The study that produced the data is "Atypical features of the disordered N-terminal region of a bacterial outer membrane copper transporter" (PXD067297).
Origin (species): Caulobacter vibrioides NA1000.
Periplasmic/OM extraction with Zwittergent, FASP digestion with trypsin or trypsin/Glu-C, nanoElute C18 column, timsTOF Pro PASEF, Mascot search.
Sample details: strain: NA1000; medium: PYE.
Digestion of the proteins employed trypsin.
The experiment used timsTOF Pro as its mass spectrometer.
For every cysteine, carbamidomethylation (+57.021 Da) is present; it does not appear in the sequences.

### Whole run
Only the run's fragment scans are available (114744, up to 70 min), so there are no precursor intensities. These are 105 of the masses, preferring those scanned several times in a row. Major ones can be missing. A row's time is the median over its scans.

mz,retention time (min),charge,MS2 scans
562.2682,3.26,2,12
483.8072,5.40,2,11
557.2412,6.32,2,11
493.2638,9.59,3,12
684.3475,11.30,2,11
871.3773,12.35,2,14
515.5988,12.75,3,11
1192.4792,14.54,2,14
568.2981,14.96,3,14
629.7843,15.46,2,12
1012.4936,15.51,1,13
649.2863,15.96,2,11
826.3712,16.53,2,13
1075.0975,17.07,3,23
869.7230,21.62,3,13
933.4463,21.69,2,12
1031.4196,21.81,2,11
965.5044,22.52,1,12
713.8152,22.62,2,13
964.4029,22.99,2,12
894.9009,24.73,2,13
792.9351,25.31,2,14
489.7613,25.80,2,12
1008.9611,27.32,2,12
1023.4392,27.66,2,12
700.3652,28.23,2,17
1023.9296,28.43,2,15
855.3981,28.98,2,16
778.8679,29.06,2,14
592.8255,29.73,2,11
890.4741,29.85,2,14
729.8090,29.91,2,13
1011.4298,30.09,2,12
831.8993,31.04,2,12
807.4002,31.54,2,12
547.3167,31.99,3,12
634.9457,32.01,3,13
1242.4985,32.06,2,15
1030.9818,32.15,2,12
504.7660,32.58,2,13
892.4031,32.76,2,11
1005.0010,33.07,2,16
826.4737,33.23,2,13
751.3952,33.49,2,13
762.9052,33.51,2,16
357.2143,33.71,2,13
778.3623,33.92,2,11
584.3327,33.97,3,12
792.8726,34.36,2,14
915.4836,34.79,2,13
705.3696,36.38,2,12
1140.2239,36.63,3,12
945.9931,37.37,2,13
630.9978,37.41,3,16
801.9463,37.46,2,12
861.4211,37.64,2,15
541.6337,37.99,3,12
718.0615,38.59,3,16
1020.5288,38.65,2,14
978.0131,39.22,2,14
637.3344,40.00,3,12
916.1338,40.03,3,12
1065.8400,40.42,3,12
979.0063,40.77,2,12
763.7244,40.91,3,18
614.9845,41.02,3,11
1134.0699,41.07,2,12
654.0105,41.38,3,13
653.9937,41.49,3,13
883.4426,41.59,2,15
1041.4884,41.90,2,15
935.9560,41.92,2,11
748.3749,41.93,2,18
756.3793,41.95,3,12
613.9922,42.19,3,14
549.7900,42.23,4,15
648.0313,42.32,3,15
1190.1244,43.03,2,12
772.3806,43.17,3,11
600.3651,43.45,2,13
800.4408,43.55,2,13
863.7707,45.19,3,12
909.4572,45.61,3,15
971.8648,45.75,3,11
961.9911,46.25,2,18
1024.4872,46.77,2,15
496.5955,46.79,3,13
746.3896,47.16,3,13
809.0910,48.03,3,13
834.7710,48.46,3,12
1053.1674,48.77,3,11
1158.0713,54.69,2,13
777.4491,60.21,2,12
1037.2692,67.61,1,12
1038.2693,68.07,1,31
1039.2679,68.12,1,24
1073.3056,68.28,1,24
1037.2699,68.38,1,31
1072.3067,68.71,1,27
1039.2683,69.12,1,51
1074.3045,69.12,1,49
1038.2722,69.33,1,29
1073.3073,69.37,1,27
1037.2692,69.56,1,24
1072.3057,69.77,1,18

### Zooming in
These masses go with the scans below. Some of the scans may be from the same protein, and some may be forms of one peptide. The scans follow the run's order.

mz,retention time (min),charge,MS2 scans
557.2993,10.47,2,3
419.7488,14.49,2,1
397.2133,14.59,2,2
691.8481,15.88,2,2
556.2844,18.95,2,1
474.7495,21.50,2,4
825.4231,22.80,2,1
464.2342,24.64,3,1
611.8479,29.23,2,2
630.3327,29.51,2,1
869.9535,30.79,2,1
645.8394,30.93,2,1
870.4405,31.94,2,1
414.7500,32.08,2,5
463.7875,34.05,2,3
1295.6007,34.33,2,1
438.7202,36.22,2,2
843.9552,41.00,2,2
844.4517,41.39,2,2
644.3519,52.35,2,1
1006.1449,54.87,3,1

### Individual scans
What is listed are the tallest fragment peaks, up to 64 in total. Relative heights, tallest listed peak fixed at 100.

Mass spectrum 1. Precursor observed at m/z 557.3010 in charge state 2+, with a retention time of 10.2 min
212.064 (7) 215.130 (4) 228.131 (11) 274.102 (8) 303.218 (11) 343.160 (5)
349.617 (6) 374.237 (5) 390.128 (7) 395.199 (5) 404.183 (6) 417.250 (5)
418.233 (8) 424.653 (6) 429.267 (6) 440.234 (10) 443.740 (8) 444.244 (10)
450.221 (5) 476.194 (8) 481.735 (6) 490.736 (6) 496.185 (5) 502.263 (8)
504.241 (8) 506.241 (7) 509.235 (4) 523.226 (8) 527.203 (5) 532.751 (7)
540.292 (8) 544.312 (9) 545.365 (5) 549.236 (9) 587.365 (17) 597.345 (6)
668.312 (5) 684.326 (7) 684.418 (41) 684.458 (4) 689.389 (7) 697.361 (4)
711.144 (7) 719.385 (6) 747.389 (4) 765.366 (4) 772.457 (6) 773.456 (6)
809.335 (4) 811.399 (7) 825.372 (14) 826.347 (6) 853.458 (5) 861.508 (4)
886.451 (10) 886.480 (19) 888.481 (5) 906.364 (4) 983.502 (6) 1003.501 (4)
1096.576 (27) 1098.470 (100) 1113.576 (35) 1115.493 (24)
Peptide: LNDSPAVNKR
P(correct): 98%
Other candidates: n/a
Assignments:
228.13 → b2+
303.22 → y2+
343.16 → b3+
417.25 → y3+
443.74 → y8++
509.24 → b5-H2O+
587.37 → y5+
684.42 → y6+
697.36 → b7+
811.40 → b8+
886.48 → y8+
983.50 → y9-NH3+

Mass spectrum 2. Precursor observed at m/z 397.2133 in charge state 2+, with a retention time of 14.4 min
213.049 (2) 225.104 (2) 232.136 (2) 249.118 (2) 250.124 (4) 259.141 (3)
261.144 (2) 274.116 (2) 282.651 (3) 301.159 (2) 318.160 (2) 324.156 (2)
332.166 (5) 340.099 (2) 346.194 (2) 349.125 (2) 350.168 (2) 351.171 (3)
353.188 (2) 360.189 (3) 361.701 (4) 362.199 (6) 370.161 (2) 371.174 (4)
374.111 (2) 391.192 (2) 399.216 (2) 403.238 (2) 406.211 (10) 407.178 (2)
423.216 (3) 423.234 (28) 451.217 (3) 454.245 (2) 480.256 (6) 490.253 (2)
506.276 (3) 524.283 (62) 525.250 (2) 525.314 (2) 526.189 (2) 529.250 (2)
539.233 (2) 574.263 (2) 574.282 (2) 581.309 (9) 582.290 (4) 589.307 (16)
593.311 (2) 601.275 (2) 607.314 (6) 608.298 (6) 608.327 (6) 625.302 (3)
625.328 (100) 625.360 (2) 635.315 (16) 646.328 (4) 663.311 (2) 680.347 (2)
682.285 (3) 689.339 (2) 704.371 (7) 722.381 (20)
Peptide: APTTFTR
P(correct): 99%
Other candidates: n/a
Assignments:
259.14 → y2-NH3+
350.17 → int(TTF)
406.21 → y3-NH3+
423.23 → y3+
451.22 → int(TTFT)
506.28 → y4-H2O+
524.28 → y4+
607.31 → y5-H2O+
608.30 → y5-NH3+
625.33 → y5+
704.37 → y6-H2O+
722.38 → y6+

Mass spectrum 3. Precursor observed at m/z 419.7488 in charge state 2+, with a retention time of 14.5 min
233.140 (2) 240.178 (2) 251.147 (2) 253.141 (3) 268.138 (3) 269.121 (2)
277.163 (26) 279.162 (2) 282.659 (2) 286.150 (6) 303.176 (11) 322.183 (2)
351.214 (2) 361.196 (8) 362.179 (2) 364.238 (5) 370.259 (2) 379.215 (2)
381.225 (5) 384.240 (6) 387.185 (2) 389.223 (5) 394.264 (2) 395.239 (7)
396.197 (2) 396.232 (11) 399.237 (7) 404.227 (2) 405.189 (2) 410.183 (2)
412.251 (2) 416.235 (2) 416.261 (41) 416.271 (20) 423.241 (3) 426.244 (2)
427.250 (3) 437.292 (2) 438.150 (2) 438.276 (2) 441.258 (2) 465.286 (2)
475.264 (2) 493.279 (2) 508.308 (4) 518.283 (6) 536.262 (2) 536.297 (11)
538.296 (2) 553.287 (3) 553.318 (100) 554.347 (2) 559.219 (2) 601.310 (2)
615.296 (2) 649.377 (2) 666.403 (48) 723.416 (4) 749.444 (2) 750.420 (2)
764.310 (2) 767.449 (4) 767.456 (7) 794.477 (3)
Peptide: ATLHLQR
P(correct): 99%
Other candidates: n/a
Assignments:
277.16 → y4++
286.15 → y2-NH3+
303.18 → y2+
399.24 → y3-NH3+
416.26 → y3+
536.30 → y4-NH3+
553.32 → y4+
649.38 → y5-NH3+
666.40 → y5+
749.44 → y6-H2O+
750.42 → y6-NH3+
767.45 → y6+

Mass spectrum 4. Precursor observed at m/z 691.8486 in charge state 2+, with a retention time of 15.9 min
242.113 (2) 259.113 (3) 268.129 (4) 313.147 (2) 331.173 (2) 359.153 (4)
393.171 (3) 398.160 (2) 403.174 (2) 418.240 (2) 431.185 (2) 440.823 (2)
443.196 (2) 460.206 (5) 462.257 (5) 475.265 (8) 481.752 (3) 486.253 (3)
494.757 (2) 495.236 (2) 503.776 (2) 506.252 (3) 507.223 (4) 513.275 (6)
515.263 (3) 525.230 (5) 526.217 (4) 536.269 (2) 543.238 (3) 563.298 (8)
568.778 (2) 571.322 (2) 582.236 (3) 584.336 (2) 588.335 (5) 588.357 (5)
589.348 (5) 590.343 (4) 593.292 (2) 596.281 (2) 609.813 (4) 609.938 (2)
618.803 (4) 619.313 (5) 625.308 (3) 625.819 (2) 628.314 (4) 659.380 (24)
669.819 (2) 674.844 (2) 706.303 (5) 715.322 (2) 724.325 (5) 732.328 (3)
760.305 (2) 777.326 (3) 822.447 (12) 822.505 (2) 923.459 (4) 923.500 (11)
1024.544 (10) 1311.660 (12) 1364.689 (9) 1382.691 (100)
Peptide: AGETTTYALGKDR
P(correct): 99%
Other candidates: n/a
Assignments:
359.15 → b4+
418.24 → y3+
460.21 → b5+
462.26 → y8++
475.27 → y4+
503.78 → y9-H2O++
543.24 → b6-H2O+
563.30 → y10++
571.32 → y5-NH3+
588.36 → y5+
596.28 → b12-NH3++
618.80 → y11-H2O++
619.31 → y11-NH3++
659.38 → y6+
706.30 → b7-H2O+
724.33 → b7+
777.33 → b8-H2O+
822.45 → y7+
923.50 → y8+
1024.54 → y9+
1311.66 → y12+
1382.69 → parent+

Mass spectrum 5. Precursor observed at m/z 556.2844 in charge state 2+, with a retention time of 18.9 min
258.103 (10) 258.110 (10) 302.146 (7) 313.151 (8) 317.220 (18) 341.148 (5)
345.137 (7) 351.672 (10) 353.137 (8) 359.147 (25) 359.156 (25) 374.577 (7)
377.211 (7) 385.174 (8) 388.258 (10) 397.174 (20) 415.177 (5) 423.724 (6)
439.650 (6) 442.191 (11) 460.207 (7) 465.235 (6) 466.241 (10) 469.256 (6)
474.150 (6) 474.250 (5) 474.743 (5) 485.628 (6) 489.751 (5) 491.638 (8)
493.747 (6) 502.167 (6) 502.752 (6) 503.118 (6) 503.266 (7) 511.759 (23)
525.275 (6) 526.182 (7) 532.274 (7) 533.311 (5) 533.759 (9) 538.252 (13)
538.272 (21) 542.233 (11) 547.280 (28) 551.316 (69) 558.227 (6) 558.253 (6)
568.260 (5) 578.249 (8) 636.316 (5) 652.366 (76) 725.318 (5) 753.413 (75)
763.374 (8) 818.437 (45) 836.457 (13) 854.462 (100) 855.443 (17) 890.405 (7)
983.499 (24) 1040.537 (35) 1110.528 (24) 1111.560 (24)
Against scan 4, this peptide measures about 271.13 Da lighter. Recurring here: that scan's b4+ and b5+. Moved by the same mass: that scan's y5+ to 317.22 (y3+ here), y6+ to 388.26 (y4+ here), y7+ to 551.32 (y5+ here), y8+ to 652.37 (y6+ here), y9+ to 753.41 (y7+ here).
Peptide: AGETTTYALGK
P(correct): 99%
Other candidates: n/a
Assignments:
258.11 → b3+
317.22 → y3+
341.15 → b4-H2O+
359.16 → b4+
377.21 → y7++
388.26 → y4+
442.19 → b5-H2O+
460.21 → b5+
511.76 → y10-H2O++
547.28 → parent-H2O++
551.32 → y5+
652.37 → y6+
753.41 → y7+
836.46 → y8-H2O+
854.46 → y8+
983.50 → y9+
1040.54 → y10+
1111.56 → parent+

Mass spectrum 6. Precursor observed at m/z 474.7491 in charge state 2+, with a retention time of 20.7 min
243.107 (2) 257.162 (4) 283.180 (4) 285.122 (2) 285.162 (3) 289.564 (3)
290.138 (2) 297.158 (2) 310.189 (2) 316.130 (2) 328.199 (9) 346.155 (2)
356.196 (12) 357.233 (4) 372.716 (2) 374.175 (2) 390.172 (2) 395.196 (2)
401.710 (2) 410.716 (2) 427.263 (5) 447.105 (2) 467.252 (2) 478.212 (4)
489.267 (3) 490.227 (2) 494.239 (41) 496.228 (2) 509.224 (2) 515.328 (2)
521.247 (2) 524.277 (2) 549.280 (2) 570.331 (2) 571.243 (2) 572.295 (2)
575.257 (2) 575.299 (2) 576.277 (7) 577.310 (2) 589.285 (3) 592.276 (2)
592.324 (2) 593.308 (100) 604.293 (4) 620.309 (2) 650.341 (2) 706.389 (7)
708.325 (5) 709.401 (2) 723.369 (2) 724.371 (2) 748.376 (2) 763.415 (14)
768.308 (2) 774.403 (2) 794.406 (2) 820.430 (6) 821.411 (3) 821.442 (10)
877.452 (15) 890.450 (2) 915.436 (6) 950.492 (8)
Peptide: AGGGIVSTMR
P(correct): 99%
Other candidates: n/a
Assignments:
243.11 → b4+
297.16 → y5++
328.20 → a5+
356.20 → b5+
401.71 → y8-H2O++
410.72 → y8++
494.24 → y4+
524.28 → b7-H2O+
575.30 → y5-H2O+
576.28 → y5-NH3+
593.31 → y5+
706.39 → y6+
763.42 → y7+
820.43 → y8+
877.45 → y9+

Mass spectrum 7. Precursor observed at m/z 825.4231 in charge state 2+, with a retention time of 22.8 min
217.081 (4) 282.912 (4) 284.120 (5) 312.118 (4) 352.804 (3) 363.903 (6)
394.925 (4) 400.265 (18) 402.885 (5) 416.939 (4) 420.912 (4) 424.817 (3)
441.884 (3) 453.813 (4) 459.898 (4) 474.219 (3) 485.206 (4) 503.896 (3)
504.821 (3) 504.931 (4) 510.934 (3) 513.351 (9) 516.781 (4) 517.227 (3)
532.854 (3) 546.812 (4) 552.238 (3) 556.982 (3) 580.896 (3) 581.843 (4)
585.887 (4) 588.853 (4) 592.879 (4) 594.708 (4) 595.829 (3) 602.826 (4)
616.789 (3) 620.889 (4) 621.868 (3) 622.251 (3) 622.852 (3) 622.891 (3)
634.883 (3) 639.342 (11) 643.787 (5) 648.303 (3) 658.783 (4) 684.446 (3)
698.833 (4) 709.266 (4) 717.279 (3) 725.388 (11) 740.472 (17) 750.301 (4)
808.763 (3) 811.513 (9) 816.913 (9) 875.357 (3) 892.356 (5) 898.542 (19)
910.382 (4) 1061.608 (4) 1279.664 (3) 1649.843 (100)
Peptide: AETADTYSAGVAIKPR
P(correct): 99%
Other candidates: n/a
Assignments:
284.12 → b3-H2O+
400.27 → y3+
513.35 → y4+
581.84 → y11++
639.34 → y12++
725.39 → y14++
740.47 → y7+
811.51 → y8+
816.91 → parent-NH3++
892.36 → b9-H2O+
898.54 → y9+
910.38 → b9+
1061.61 → y10+
1649.84 → parent+

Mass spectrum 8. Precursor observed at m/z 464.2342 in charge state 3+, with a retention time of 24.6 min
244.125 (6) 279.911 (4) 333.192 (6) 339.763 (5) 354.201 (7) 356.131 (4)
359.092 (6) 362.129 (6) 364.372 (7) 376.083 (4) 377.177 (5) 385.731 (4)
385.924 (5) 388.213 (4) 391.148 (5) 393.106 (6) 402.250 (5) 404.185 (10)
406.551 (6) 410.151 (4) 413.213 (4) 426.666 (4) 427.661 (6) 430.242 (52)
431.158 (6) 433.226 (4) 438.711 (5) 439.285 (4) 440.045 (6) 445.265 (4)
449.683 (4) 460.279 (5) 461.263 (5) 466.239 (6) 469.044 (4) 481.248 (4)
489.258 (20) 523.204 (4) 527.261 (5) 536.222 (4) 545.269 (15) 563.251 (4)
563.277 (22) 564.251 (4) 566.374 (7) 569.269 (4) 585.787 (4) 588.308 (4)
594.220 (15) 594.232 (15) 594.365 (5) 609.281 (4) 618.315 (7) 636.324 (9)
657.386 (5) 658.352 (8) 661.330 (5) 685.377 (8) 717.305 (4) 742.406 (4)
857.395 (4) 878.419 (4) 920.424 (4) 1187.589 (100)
Peptide: none found

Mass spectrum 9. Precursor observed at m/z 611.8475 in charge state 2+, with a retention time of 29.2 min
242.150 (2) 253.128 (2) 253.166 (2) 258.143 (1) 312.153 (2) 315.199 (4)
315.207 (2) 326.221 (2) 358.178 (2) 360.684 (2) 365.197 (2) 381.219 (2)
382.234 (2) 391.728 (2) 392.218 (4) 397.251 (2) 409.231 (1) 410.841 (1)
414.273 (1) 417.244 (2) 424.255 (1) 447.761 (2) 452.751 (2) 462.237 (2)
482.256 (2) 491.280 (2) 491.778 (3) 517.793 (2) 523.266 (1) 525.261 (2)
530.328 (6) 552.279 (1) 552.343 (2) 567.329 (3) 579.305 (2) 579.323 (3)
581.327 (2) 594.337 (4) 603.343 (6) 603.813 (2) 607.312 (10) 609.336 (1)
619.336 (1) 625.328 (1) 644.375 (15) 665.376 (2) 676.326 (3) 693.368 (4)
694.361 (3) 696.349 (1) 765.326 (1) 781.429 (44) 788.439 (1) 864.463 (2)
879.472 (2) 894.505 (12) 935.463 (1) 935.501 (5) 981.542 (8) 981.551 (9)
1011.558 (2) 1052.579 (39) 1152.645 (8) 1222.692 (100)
Peptide: AVASLHNLELR
P(correct): 99%
Other candidates: n/a
Assignments:
242.15 → b3+
258.14 → int(VAS)
417.24 → y3+
424.26 → b5-H2O+
447.76 → y7++
491.28 → y8++
517.79 → y9-H2O++
530.33 → y4+
567.33 → y10-H2O++
579.32 → b6+
603.34 → parent-NH3++
644.38 → y5+
665.38 → a7+
693.37 → b7+
781.43 → y6+
788.44 → b8-H2O+
894.51 → y7+
935.50 → b9+
981.55 → y8+
1052.58 → y9+
1222.69 → parent+

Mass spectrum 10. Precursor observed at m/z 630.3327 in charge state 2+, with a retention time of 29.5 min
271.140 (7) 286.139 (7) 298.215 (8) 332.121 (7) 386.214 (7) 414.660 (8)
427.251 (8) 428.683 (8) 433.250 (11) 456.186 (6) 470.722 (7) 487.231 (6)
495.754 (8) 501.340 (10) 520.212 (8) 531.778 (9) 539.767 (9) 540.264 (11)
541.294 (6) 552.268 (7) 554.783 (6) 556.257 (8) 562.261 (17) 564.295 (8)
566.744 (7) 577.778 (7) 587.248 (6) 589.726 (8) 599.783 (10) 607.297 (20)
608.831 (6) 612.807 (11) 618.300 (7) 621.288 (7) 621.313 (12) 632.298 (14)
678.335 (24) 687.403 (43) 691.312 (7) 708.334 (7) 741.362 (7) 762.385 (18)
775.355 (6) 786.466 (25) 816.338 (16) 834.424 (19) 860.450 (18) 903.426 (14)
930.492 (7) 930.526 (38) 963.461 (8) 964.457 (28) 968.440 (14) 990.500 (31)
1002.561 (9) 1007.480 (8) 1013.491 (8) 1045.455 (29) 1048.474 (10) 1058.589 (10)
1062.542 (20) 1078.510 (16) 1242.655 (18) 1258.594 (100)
Peptide: NSGAGSVGELLQK
P(correct): 90%
Other candidates: n/a
Assignments:
456.19 → b6-H2O+
501.34 → y4+
687.40 → y6+
786.47 → y7+
930.53 → y9+
1058.59 → y11+

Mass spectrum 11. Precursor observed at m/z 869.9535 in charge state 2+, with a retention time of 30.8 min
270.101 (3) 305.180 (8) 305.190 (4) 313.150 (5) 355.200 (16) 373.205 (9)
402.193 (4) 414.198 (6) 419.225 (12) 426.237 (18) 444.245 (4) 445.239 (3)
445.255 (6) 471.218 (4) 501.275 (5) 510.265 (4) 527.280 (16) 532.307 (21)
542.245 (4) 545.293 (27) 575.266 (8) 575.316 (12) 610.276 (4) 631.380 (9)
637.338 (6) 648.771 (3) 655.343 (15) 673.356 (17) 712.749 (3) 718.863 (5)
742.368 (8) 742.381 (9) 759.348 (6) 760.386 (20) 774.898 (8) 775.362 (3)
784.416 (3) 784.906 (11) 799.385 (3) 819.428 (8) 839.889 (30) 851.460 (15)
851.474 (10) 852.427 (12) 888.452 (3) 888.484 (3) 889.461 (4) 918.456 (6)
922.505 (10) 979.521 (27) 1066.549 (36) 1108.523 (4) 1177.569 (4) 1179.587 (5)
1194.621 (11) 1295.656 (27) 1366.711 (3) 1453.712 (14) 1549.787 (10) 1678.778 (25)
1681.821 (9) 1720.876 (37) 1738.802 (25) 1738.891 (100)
Peptide: TALSATQSGAGYVLNGTK
P(correct): 99%
Other candidates: n/a
Assignments:
305.18 → y3+
355.20 → b4-H2O+
373.21 → b4+
402.19 → y4-NH3+
419.23 → y4+
426.24 → b5-H2O+
444.25 → b5+
527.28 → b6-H2O+
532.31 → y5+
545.29 → b6+
631.38 → y6+
655.34 → b7-H2O+
673.36 → b7+
718.86 → y15-NH3++
742.37 → b8-H2O+
760.39 → b8+
774.90 → y16-H2O++
799.39 → b9-H2O+
819.43 → y17++
851.46 → y8+
888.45 → b10+
889.46 → b10+ M+1
922.51 → y9+
979.52 → y10+
1066.55 → y11+
1108.52 → b12+
1177.57 → y12-NH3+
1194.62 → y12+
1295.66 → y13+
1366.71 → y14+
1453.71 → y15+
1549.79 → y16-NH3+
1738.89 → parent+

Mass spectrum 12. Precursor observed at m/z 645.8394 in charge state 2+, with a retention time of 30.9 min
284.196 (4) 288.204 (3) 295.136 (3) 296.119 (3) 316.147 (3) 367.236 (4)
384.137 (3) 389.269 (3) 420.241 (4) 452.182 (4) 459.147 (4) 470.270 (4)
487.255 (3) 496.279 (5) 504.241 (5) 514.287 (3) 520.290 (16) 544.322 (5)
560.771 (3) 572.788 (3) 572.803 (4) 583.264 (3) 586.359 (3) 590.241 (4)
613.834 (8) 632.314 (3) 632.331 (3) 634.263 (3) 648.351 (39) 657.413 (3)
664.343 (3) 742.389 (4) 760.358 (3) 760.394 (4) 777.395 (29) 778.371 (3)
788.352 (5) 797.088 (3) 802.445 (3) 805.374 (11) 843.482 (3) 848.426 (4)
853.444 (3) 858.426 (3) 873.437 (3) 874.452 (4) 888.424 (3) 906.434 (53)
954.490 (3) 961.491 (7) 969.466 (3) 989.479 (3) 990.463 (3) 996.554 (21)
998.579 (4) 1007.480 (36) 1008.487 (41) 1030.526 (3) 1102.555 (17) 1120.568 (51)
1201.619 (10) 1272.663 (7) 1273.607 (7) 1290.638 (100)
Peptide: AVLTEEQTMLR
P(correct): 99%
Other candidates: n/a
Assignments:
284.20 → b3+
288.20 → y2+
367.24 → b4-H2O+
496.28 → b5-H2O+
504.24 → y8++
514.29 → b5+
520.29 → y4+
648.35 → y5+
760.36 → y6-NH3+
777.40 → y6+
888.42 → y7-H2O+
906.43 → y7+
989.48 → y8-H2O+
990.46 → y8-NH3+
1007.48 → y8+
1008.49 → y8+ M+1
1102.56 → y9-H2O+
1120.57 → y9+
1201.62 → y10-H2O+

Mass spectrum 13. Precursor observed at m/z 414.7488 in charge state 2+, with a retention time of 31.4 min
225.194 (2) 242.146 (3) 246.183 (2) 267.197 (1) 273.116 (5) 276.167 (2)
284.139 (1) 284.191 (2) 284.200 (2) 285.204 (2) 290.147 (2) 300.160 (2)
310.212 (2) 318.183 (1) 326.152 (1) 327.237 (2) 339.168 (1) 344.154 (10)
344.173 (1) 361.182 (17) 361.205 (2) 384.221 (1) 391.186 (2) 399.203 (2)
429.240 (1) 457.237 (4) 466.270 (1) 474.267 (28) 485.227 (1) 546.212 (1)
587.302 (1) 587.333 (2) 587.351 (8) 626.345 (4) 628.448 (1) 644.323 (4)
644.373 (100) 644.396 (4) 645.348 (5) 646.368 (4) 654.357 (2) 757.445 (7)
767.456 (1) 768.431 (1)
Peptide: ALGLLADR
P(correct): 99%
Other candidates: n/a
Assignments:
242.15 → b3+
273.12 → y2-NH3+
290.15 → y2+
344.15 → y3-NH3+
361.18 → y3+
457.24 → y4-NH3+
474.27 → y4+
587.35 → y5+
644.37 → y6+
757.45 → y7+

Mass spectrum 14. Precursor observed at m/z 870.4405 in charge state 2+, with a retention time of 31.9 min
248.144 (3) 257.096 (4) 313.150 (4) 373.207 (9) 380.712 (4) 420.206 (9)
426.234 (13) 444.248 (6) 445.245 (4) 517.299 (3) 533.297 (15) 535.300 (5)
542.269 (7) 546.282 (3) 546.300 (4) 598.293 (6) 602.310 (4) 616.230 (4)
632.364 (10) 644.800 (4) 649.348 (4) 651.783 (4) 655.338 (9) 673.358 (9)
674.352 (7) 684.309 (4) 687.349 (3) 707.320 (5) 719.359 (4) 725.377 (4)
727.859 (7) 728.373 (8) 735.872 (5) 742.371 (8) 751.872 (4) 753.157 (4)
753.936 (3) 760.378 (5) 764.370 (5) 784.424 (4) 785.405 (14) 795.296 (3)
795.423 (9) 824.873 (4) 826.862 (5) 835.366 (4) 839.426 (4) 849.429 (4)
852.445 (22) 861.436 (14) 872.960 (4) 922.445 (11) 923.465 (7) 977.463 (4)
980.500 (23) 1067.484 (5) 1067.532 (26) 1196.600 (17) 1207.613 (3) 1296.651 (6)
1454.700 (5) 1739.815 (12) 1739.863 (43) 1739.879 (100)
Against scan 11, this peptide measures about 0.97 Da heavier. Shared peaks include scan 11's b4+, b5+, b7+ and b8+. Shifted by that mass: scan 11's y4+ to 420.21, y6+ to 632.36, y8+ to 852.45, y9+ to 923.47, y10+ to 980.50.
Peptide: TALSATQSGAGYVLN[Deamidated]GTK
P(correct): 95%
Other candidates: n/a
Assignments:
373.21 → b4+
420.21 → y4+
426.23 → b5-H2O+
444.25 → b5+
533.30 → y5+
598.29 → y12++
632.36 → y6+
655.34 → b7-H2O+
673.36 → b7+
719.36 → y15-NH3++
727.86 → y15++
742.37 → b8-H2O+
760.38 → b8+
795.42 → y7+
852.45 → y8+
861.44 → parent-H2O++
923.47 → y9+
980.50 → y10+
1067.53 → y11+
1207.61 → b13+
1296.65 → y13+
1454.70 → y15+
1739.88 → parent+

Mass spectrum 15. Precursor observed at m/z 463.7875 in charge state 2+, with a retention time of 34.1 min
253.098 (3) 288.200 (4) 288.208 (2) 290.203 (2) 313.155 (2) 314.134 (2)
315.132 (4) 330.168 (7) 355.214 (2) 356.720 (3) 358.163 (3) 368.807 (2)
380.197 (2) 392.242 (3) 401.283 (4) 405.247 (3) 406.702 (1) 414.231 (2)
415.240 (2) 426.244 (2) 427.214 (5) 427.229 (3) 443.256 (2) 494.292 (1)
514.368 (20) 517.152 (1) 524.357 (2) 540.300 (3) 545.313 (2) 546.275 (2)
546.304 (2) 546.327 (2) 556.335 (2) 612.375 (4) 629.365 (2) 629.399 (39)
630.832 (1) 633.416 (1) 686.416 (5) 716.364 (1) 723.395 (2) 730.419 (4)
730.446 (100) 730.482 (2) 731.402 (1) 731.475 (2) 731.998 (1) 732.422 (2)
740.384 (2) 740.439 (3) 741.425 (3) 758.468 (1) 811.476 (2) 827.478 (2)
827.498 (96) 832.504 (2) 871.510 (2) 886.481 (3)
Peptide: VPTDLIIR
P(correct): 99%
Other candidates: n/a
Assignments:
288.20 → y2+
314.13 → int(PTD)
356.72 → y6-H2O++
401.28 → y3+
405.25 → y7-H2O++
427.21 → int(PTDL)
514.37 → y4+
540.30 → int(PTDLI)
612.38 → y5-NH3+
629.40 → y5+
730.45 → y6+
827.50 → y7+

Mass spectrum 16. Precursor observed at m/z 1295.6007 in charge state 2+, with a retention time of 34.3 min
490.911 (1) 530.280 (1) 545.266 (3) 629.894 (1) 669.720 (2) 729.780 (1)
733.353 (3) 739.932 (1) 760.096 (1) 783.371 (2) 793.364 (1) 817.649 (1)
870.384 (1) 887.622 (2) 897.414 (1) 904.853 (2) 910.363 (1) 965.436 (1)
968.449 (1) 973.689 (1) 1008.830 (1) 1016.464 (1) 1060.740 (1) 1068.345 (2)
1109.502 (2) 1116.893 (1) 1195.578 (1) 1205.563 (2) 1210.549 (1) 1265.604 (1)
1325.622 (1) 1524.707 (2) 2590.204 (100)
Peptide: TASLPADYYNTQAQGIYSTGPSER
P(correct): 60%
Other candidates: something else [40%]
Assignments:
545.27 → y5+
733.35 → y7+
1016.46 → y18-H2O++
1109.50 → y20++
1265.60 → y12+
1325.62 → b12+
1524.71 → b14+
2590.20 → parent+

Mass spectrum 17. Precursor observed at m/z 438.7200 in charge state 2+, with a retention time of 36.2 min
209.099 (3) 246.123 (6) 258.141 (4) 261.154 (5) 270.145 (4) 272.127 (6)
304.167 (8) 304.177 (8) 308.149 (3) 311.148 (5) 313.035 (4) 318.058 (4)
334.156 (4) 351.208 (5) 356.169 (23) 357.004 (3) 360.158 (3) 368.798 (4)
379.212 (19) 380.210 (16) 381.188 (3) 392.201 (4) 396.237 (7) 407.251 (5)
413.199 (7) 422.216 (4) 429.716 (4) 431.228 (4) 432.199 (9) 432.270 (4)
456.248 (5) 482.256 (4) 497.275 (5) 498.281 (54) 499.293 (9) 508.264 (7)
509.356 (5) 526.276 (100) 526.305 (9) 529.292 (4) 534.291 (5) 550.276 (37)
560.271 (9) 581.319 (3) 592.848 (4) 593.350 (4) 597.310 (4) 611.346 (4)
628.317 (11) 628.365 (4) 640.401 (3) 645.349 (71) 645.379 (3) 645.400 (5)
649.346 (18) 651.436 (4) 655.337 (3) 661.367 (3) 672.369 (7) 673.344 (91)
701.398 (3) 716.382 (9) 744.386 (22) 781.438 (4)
Peptide: unassigned

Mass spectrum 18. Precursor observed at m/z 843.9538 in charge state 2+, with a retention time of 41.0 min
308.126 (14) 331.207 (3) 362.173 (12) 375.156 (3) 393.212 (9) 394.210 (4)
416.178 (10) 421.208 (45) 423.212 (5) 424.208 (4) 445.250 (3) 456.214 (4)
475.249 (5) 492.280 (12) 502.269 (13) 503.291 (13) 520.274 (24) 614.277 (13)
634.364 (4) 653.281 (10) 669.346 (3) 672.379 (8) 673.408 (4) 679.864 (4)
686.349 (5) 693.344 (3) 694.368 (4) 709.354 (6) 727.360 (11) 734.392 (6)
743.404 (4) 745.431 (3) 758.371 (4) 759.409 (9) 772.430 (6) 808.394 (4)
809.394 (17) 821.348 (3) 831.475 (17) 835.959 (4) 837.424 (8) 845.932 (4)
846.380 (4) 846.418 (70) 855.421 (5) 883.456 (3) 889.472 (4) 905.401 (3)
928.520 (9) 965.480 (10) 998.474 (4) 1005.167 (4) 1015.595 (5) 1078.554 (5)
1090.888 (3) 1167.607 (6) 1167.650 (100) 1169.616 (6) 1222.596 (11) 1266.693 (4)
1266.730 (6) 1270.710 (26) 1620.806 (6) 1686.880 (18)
Peptide: SGYLVPAAGVVEVNGVR
P(correct): 90%
Other candidates: n/a
Assignments:
308.13 → b3+
331.21 → y3+
393.21 → a4+
421.21 → b4+
445.25 → y4+
492.28 → a5+
502.27 → b5-H2O+
520.27 → b5+
759.41 → b8+
772.43 → y7+
928.52 → y9+
1167.65 → y12+
1266.73 → y13+
Another precursor seems to contribute: AEQSPSAALSAAVAGVTR (2+), giving b4+ 416.18, y5+ 503.29, b9+ 855.42, y11+ 1015.60, y14+ 1270.71

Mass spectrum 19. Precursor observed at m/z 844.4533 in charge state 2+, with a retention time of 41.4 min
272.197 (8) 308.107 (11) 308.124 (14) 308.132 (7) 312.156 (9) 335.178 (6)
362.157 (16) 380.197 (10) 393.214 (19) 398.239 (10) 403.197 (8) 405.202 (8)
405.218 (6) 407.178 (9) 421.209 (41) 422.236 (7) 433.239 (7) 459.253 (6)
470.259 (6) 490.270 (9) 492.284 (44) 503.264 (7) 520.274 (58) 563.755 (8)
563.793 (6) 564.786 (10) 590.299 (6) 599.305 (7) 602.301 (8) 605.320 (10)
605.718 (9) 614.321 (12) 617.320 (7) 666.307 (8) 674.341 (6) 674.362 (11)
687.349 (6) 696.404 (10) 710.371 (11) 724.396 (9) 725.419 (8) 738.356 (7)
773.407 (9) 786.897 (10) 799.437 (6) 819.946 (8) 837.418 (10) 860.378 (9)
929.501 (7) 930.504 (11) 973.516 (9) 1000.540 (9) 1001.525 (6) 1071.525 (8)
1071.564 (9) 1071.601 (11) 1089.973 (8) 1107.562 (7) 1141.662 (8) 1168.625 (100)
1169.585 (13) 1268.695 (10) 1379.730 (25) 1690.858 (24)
Against scan 18, this peptide measures about 1.00 Da heavier. Recurring here: that scan's b3+, b4+ and b5+. Moved by the same mass: that scan's y9+ to 929.50, y12+ to 1168.63.
Peptide: SGYLVPAAGVVEVN[Deamidated]GVR
P(correct): 90%
Other candidates: n/a
Assignments:
308.12 → b3+
393.21 → a4+
403.20 → b4-H2O+
421.21 → b4+
433.24 → int(GYLV)
520.27 → b5+
599.31 → b6-H2O+
617.32 → b6+
674.34 → y6+
773.41 → y7+
929.50 → y9+
1000.54 → y10+
1071.56 → y11+
1168.63 → y12+

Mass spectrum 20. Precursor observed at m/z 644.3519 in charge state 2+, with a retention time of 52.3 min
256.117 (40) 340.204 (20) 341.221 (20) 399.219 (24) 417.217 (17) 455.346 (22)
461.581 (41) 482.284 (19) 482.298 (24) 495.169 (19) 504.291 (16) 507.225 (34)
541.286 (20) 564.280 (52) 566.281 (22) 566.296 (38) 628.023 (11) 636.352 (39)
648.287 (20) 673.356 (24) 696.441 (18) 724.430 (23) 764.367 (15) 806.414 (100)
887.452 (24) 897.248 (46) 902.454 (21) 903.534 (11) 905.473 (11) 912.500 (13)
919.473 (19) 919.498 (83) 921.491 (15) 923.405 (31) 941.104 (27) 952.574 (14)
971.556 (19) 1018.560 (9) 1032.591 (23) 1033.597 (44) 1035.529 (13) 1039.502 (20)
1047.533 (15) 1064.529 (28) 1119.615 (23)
Peptide: APSILELFQGGR
P(correct): 99%
Other candidates: n/a
Assignments:
417.22 → y4+
482.30 → b5+
564.28 → y5+
724.43 → b7+
806.41 → y7+
919.50 → y8+
1032.59 → y9+
1119.62 → y10+

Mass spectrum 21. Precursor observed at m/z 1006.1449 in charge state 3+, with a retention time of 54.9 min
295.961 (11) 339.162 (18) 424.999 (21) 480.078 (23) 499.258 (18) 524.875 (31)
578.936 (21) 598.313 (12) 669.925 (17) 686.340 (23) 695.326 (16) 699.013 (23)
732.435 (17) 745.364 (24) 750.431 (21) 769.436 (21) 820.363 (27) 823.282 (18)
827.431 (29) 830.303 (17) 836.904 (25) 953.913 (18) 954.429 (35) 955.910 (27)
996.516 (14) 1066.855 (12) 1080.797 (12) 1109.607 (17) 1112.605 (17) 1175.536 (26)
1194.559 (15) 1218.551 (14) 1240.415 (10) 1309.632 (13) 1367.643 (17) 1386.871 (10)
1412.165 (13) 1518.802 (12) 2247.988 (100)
Peptide: unidentified

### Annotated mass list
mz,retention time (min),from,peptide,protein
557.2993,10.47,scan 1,LNDSPAVNKR,CelR-family transcriptional regulator (A0A0H3CA99)
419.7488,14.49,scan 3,ATLHLQR,CelR-family transcriptional regulator (A0A0H3CA99)
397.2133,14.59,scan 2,APTTFTR,Membrane lipoprotein (A0A0H3CAD4)
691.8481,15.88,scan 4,AGETTTYALGKDR,CC_1473
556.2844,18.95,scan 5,AGETTTYALGK,CC_1473
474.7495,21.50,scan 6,AGGGIVSTMR,hutI
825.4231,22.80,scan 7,AETADTYSAGVAIKPR,TonB-dependent outer membrane receptor (A0A0H3C771)
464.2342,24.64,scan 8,unlabelled,-
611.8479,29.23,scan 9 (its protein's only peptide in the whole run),AVASLHNLELR,FecR family protein (A0A0H3C798) (rests on one peptide)
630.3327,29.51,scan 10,NSGAGSVGELLQK,TonB-dependent outer membrane receptor (A0A0H3C771)
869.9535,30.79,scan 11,TALSATQSGAGYVLNGTK,"Acyl-CoA dehydrogenase, short-chain specific (A0A0H3C889)"
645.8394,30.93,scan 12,AVLTEEQTMLR,"Acyl-CoA dehydrogenase, short-chain specific (A0A0H3C889)"
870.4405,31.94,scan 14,TALSATQSGAGYVLN[Deamidated]GTK,"Acyl-CoA dehydrogenase, short-chain specific (A0A0H3C889)"
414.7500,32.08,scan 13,ALGLLADR,hutI
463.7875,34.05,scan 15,VPTDLIIR,CelR-family transcriptional regulator (A0A0H3CA99)
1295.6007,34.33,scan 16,TASLPADYYNTQAQGIYSTGPSER (uncertain),"TonB-dependent outer membrane receptor (A0A0H3C771), if the peptide is right"
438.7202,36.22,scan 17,unlabelled,-
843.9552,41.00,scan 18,SGYLVPAAGVVEVNGVR,CC_1473
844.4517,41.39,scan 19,SGYLVPAAGVVEVN[Deamidated]GVR,CC_1473
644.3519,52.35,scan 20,APSILELFQGGR,TonB-dependent outer membrane receptor (A0A0H3C771)
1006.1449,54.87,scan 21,unlabelled,-

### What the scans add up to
- Scans 1, 3 and 15: 3 peptides of CelR-family transcriptional regulator (CCNA_02367, A0A0H3CA99). These scans cover residues 52-61, 202-208 and 350-357 of its 362 residues.
- Scans 4, 5, 18 and 19: 3 peptides of Pirin-like protein CC_1473 (CC_1473, P58113). These scans cover residues 172-201 of its 232 residues.
- Scans 6 and 13: 2 peptides of Imidazolonepropionase (hutI, B8H2S2). These scans cover residues 98-107 and 355-362 of its 401 residues.
- Scans 7, 10 and 20: 3 peptides of TonB-dependent outer membrane receptor (CCNA_01695, A0A0H3C771). These scans cover residues 81-93, 662-673 and 726-741 of its 970 residues. Scan 16 may belong here too.
- Scans 11, 12 and 14: 2 peptides of Acyl-CoA dehydrogenase, short-chain specific (CCNA_02129, A0A0H3C889). These scans cover residues 2-12 and 137-154 of its 377 residues.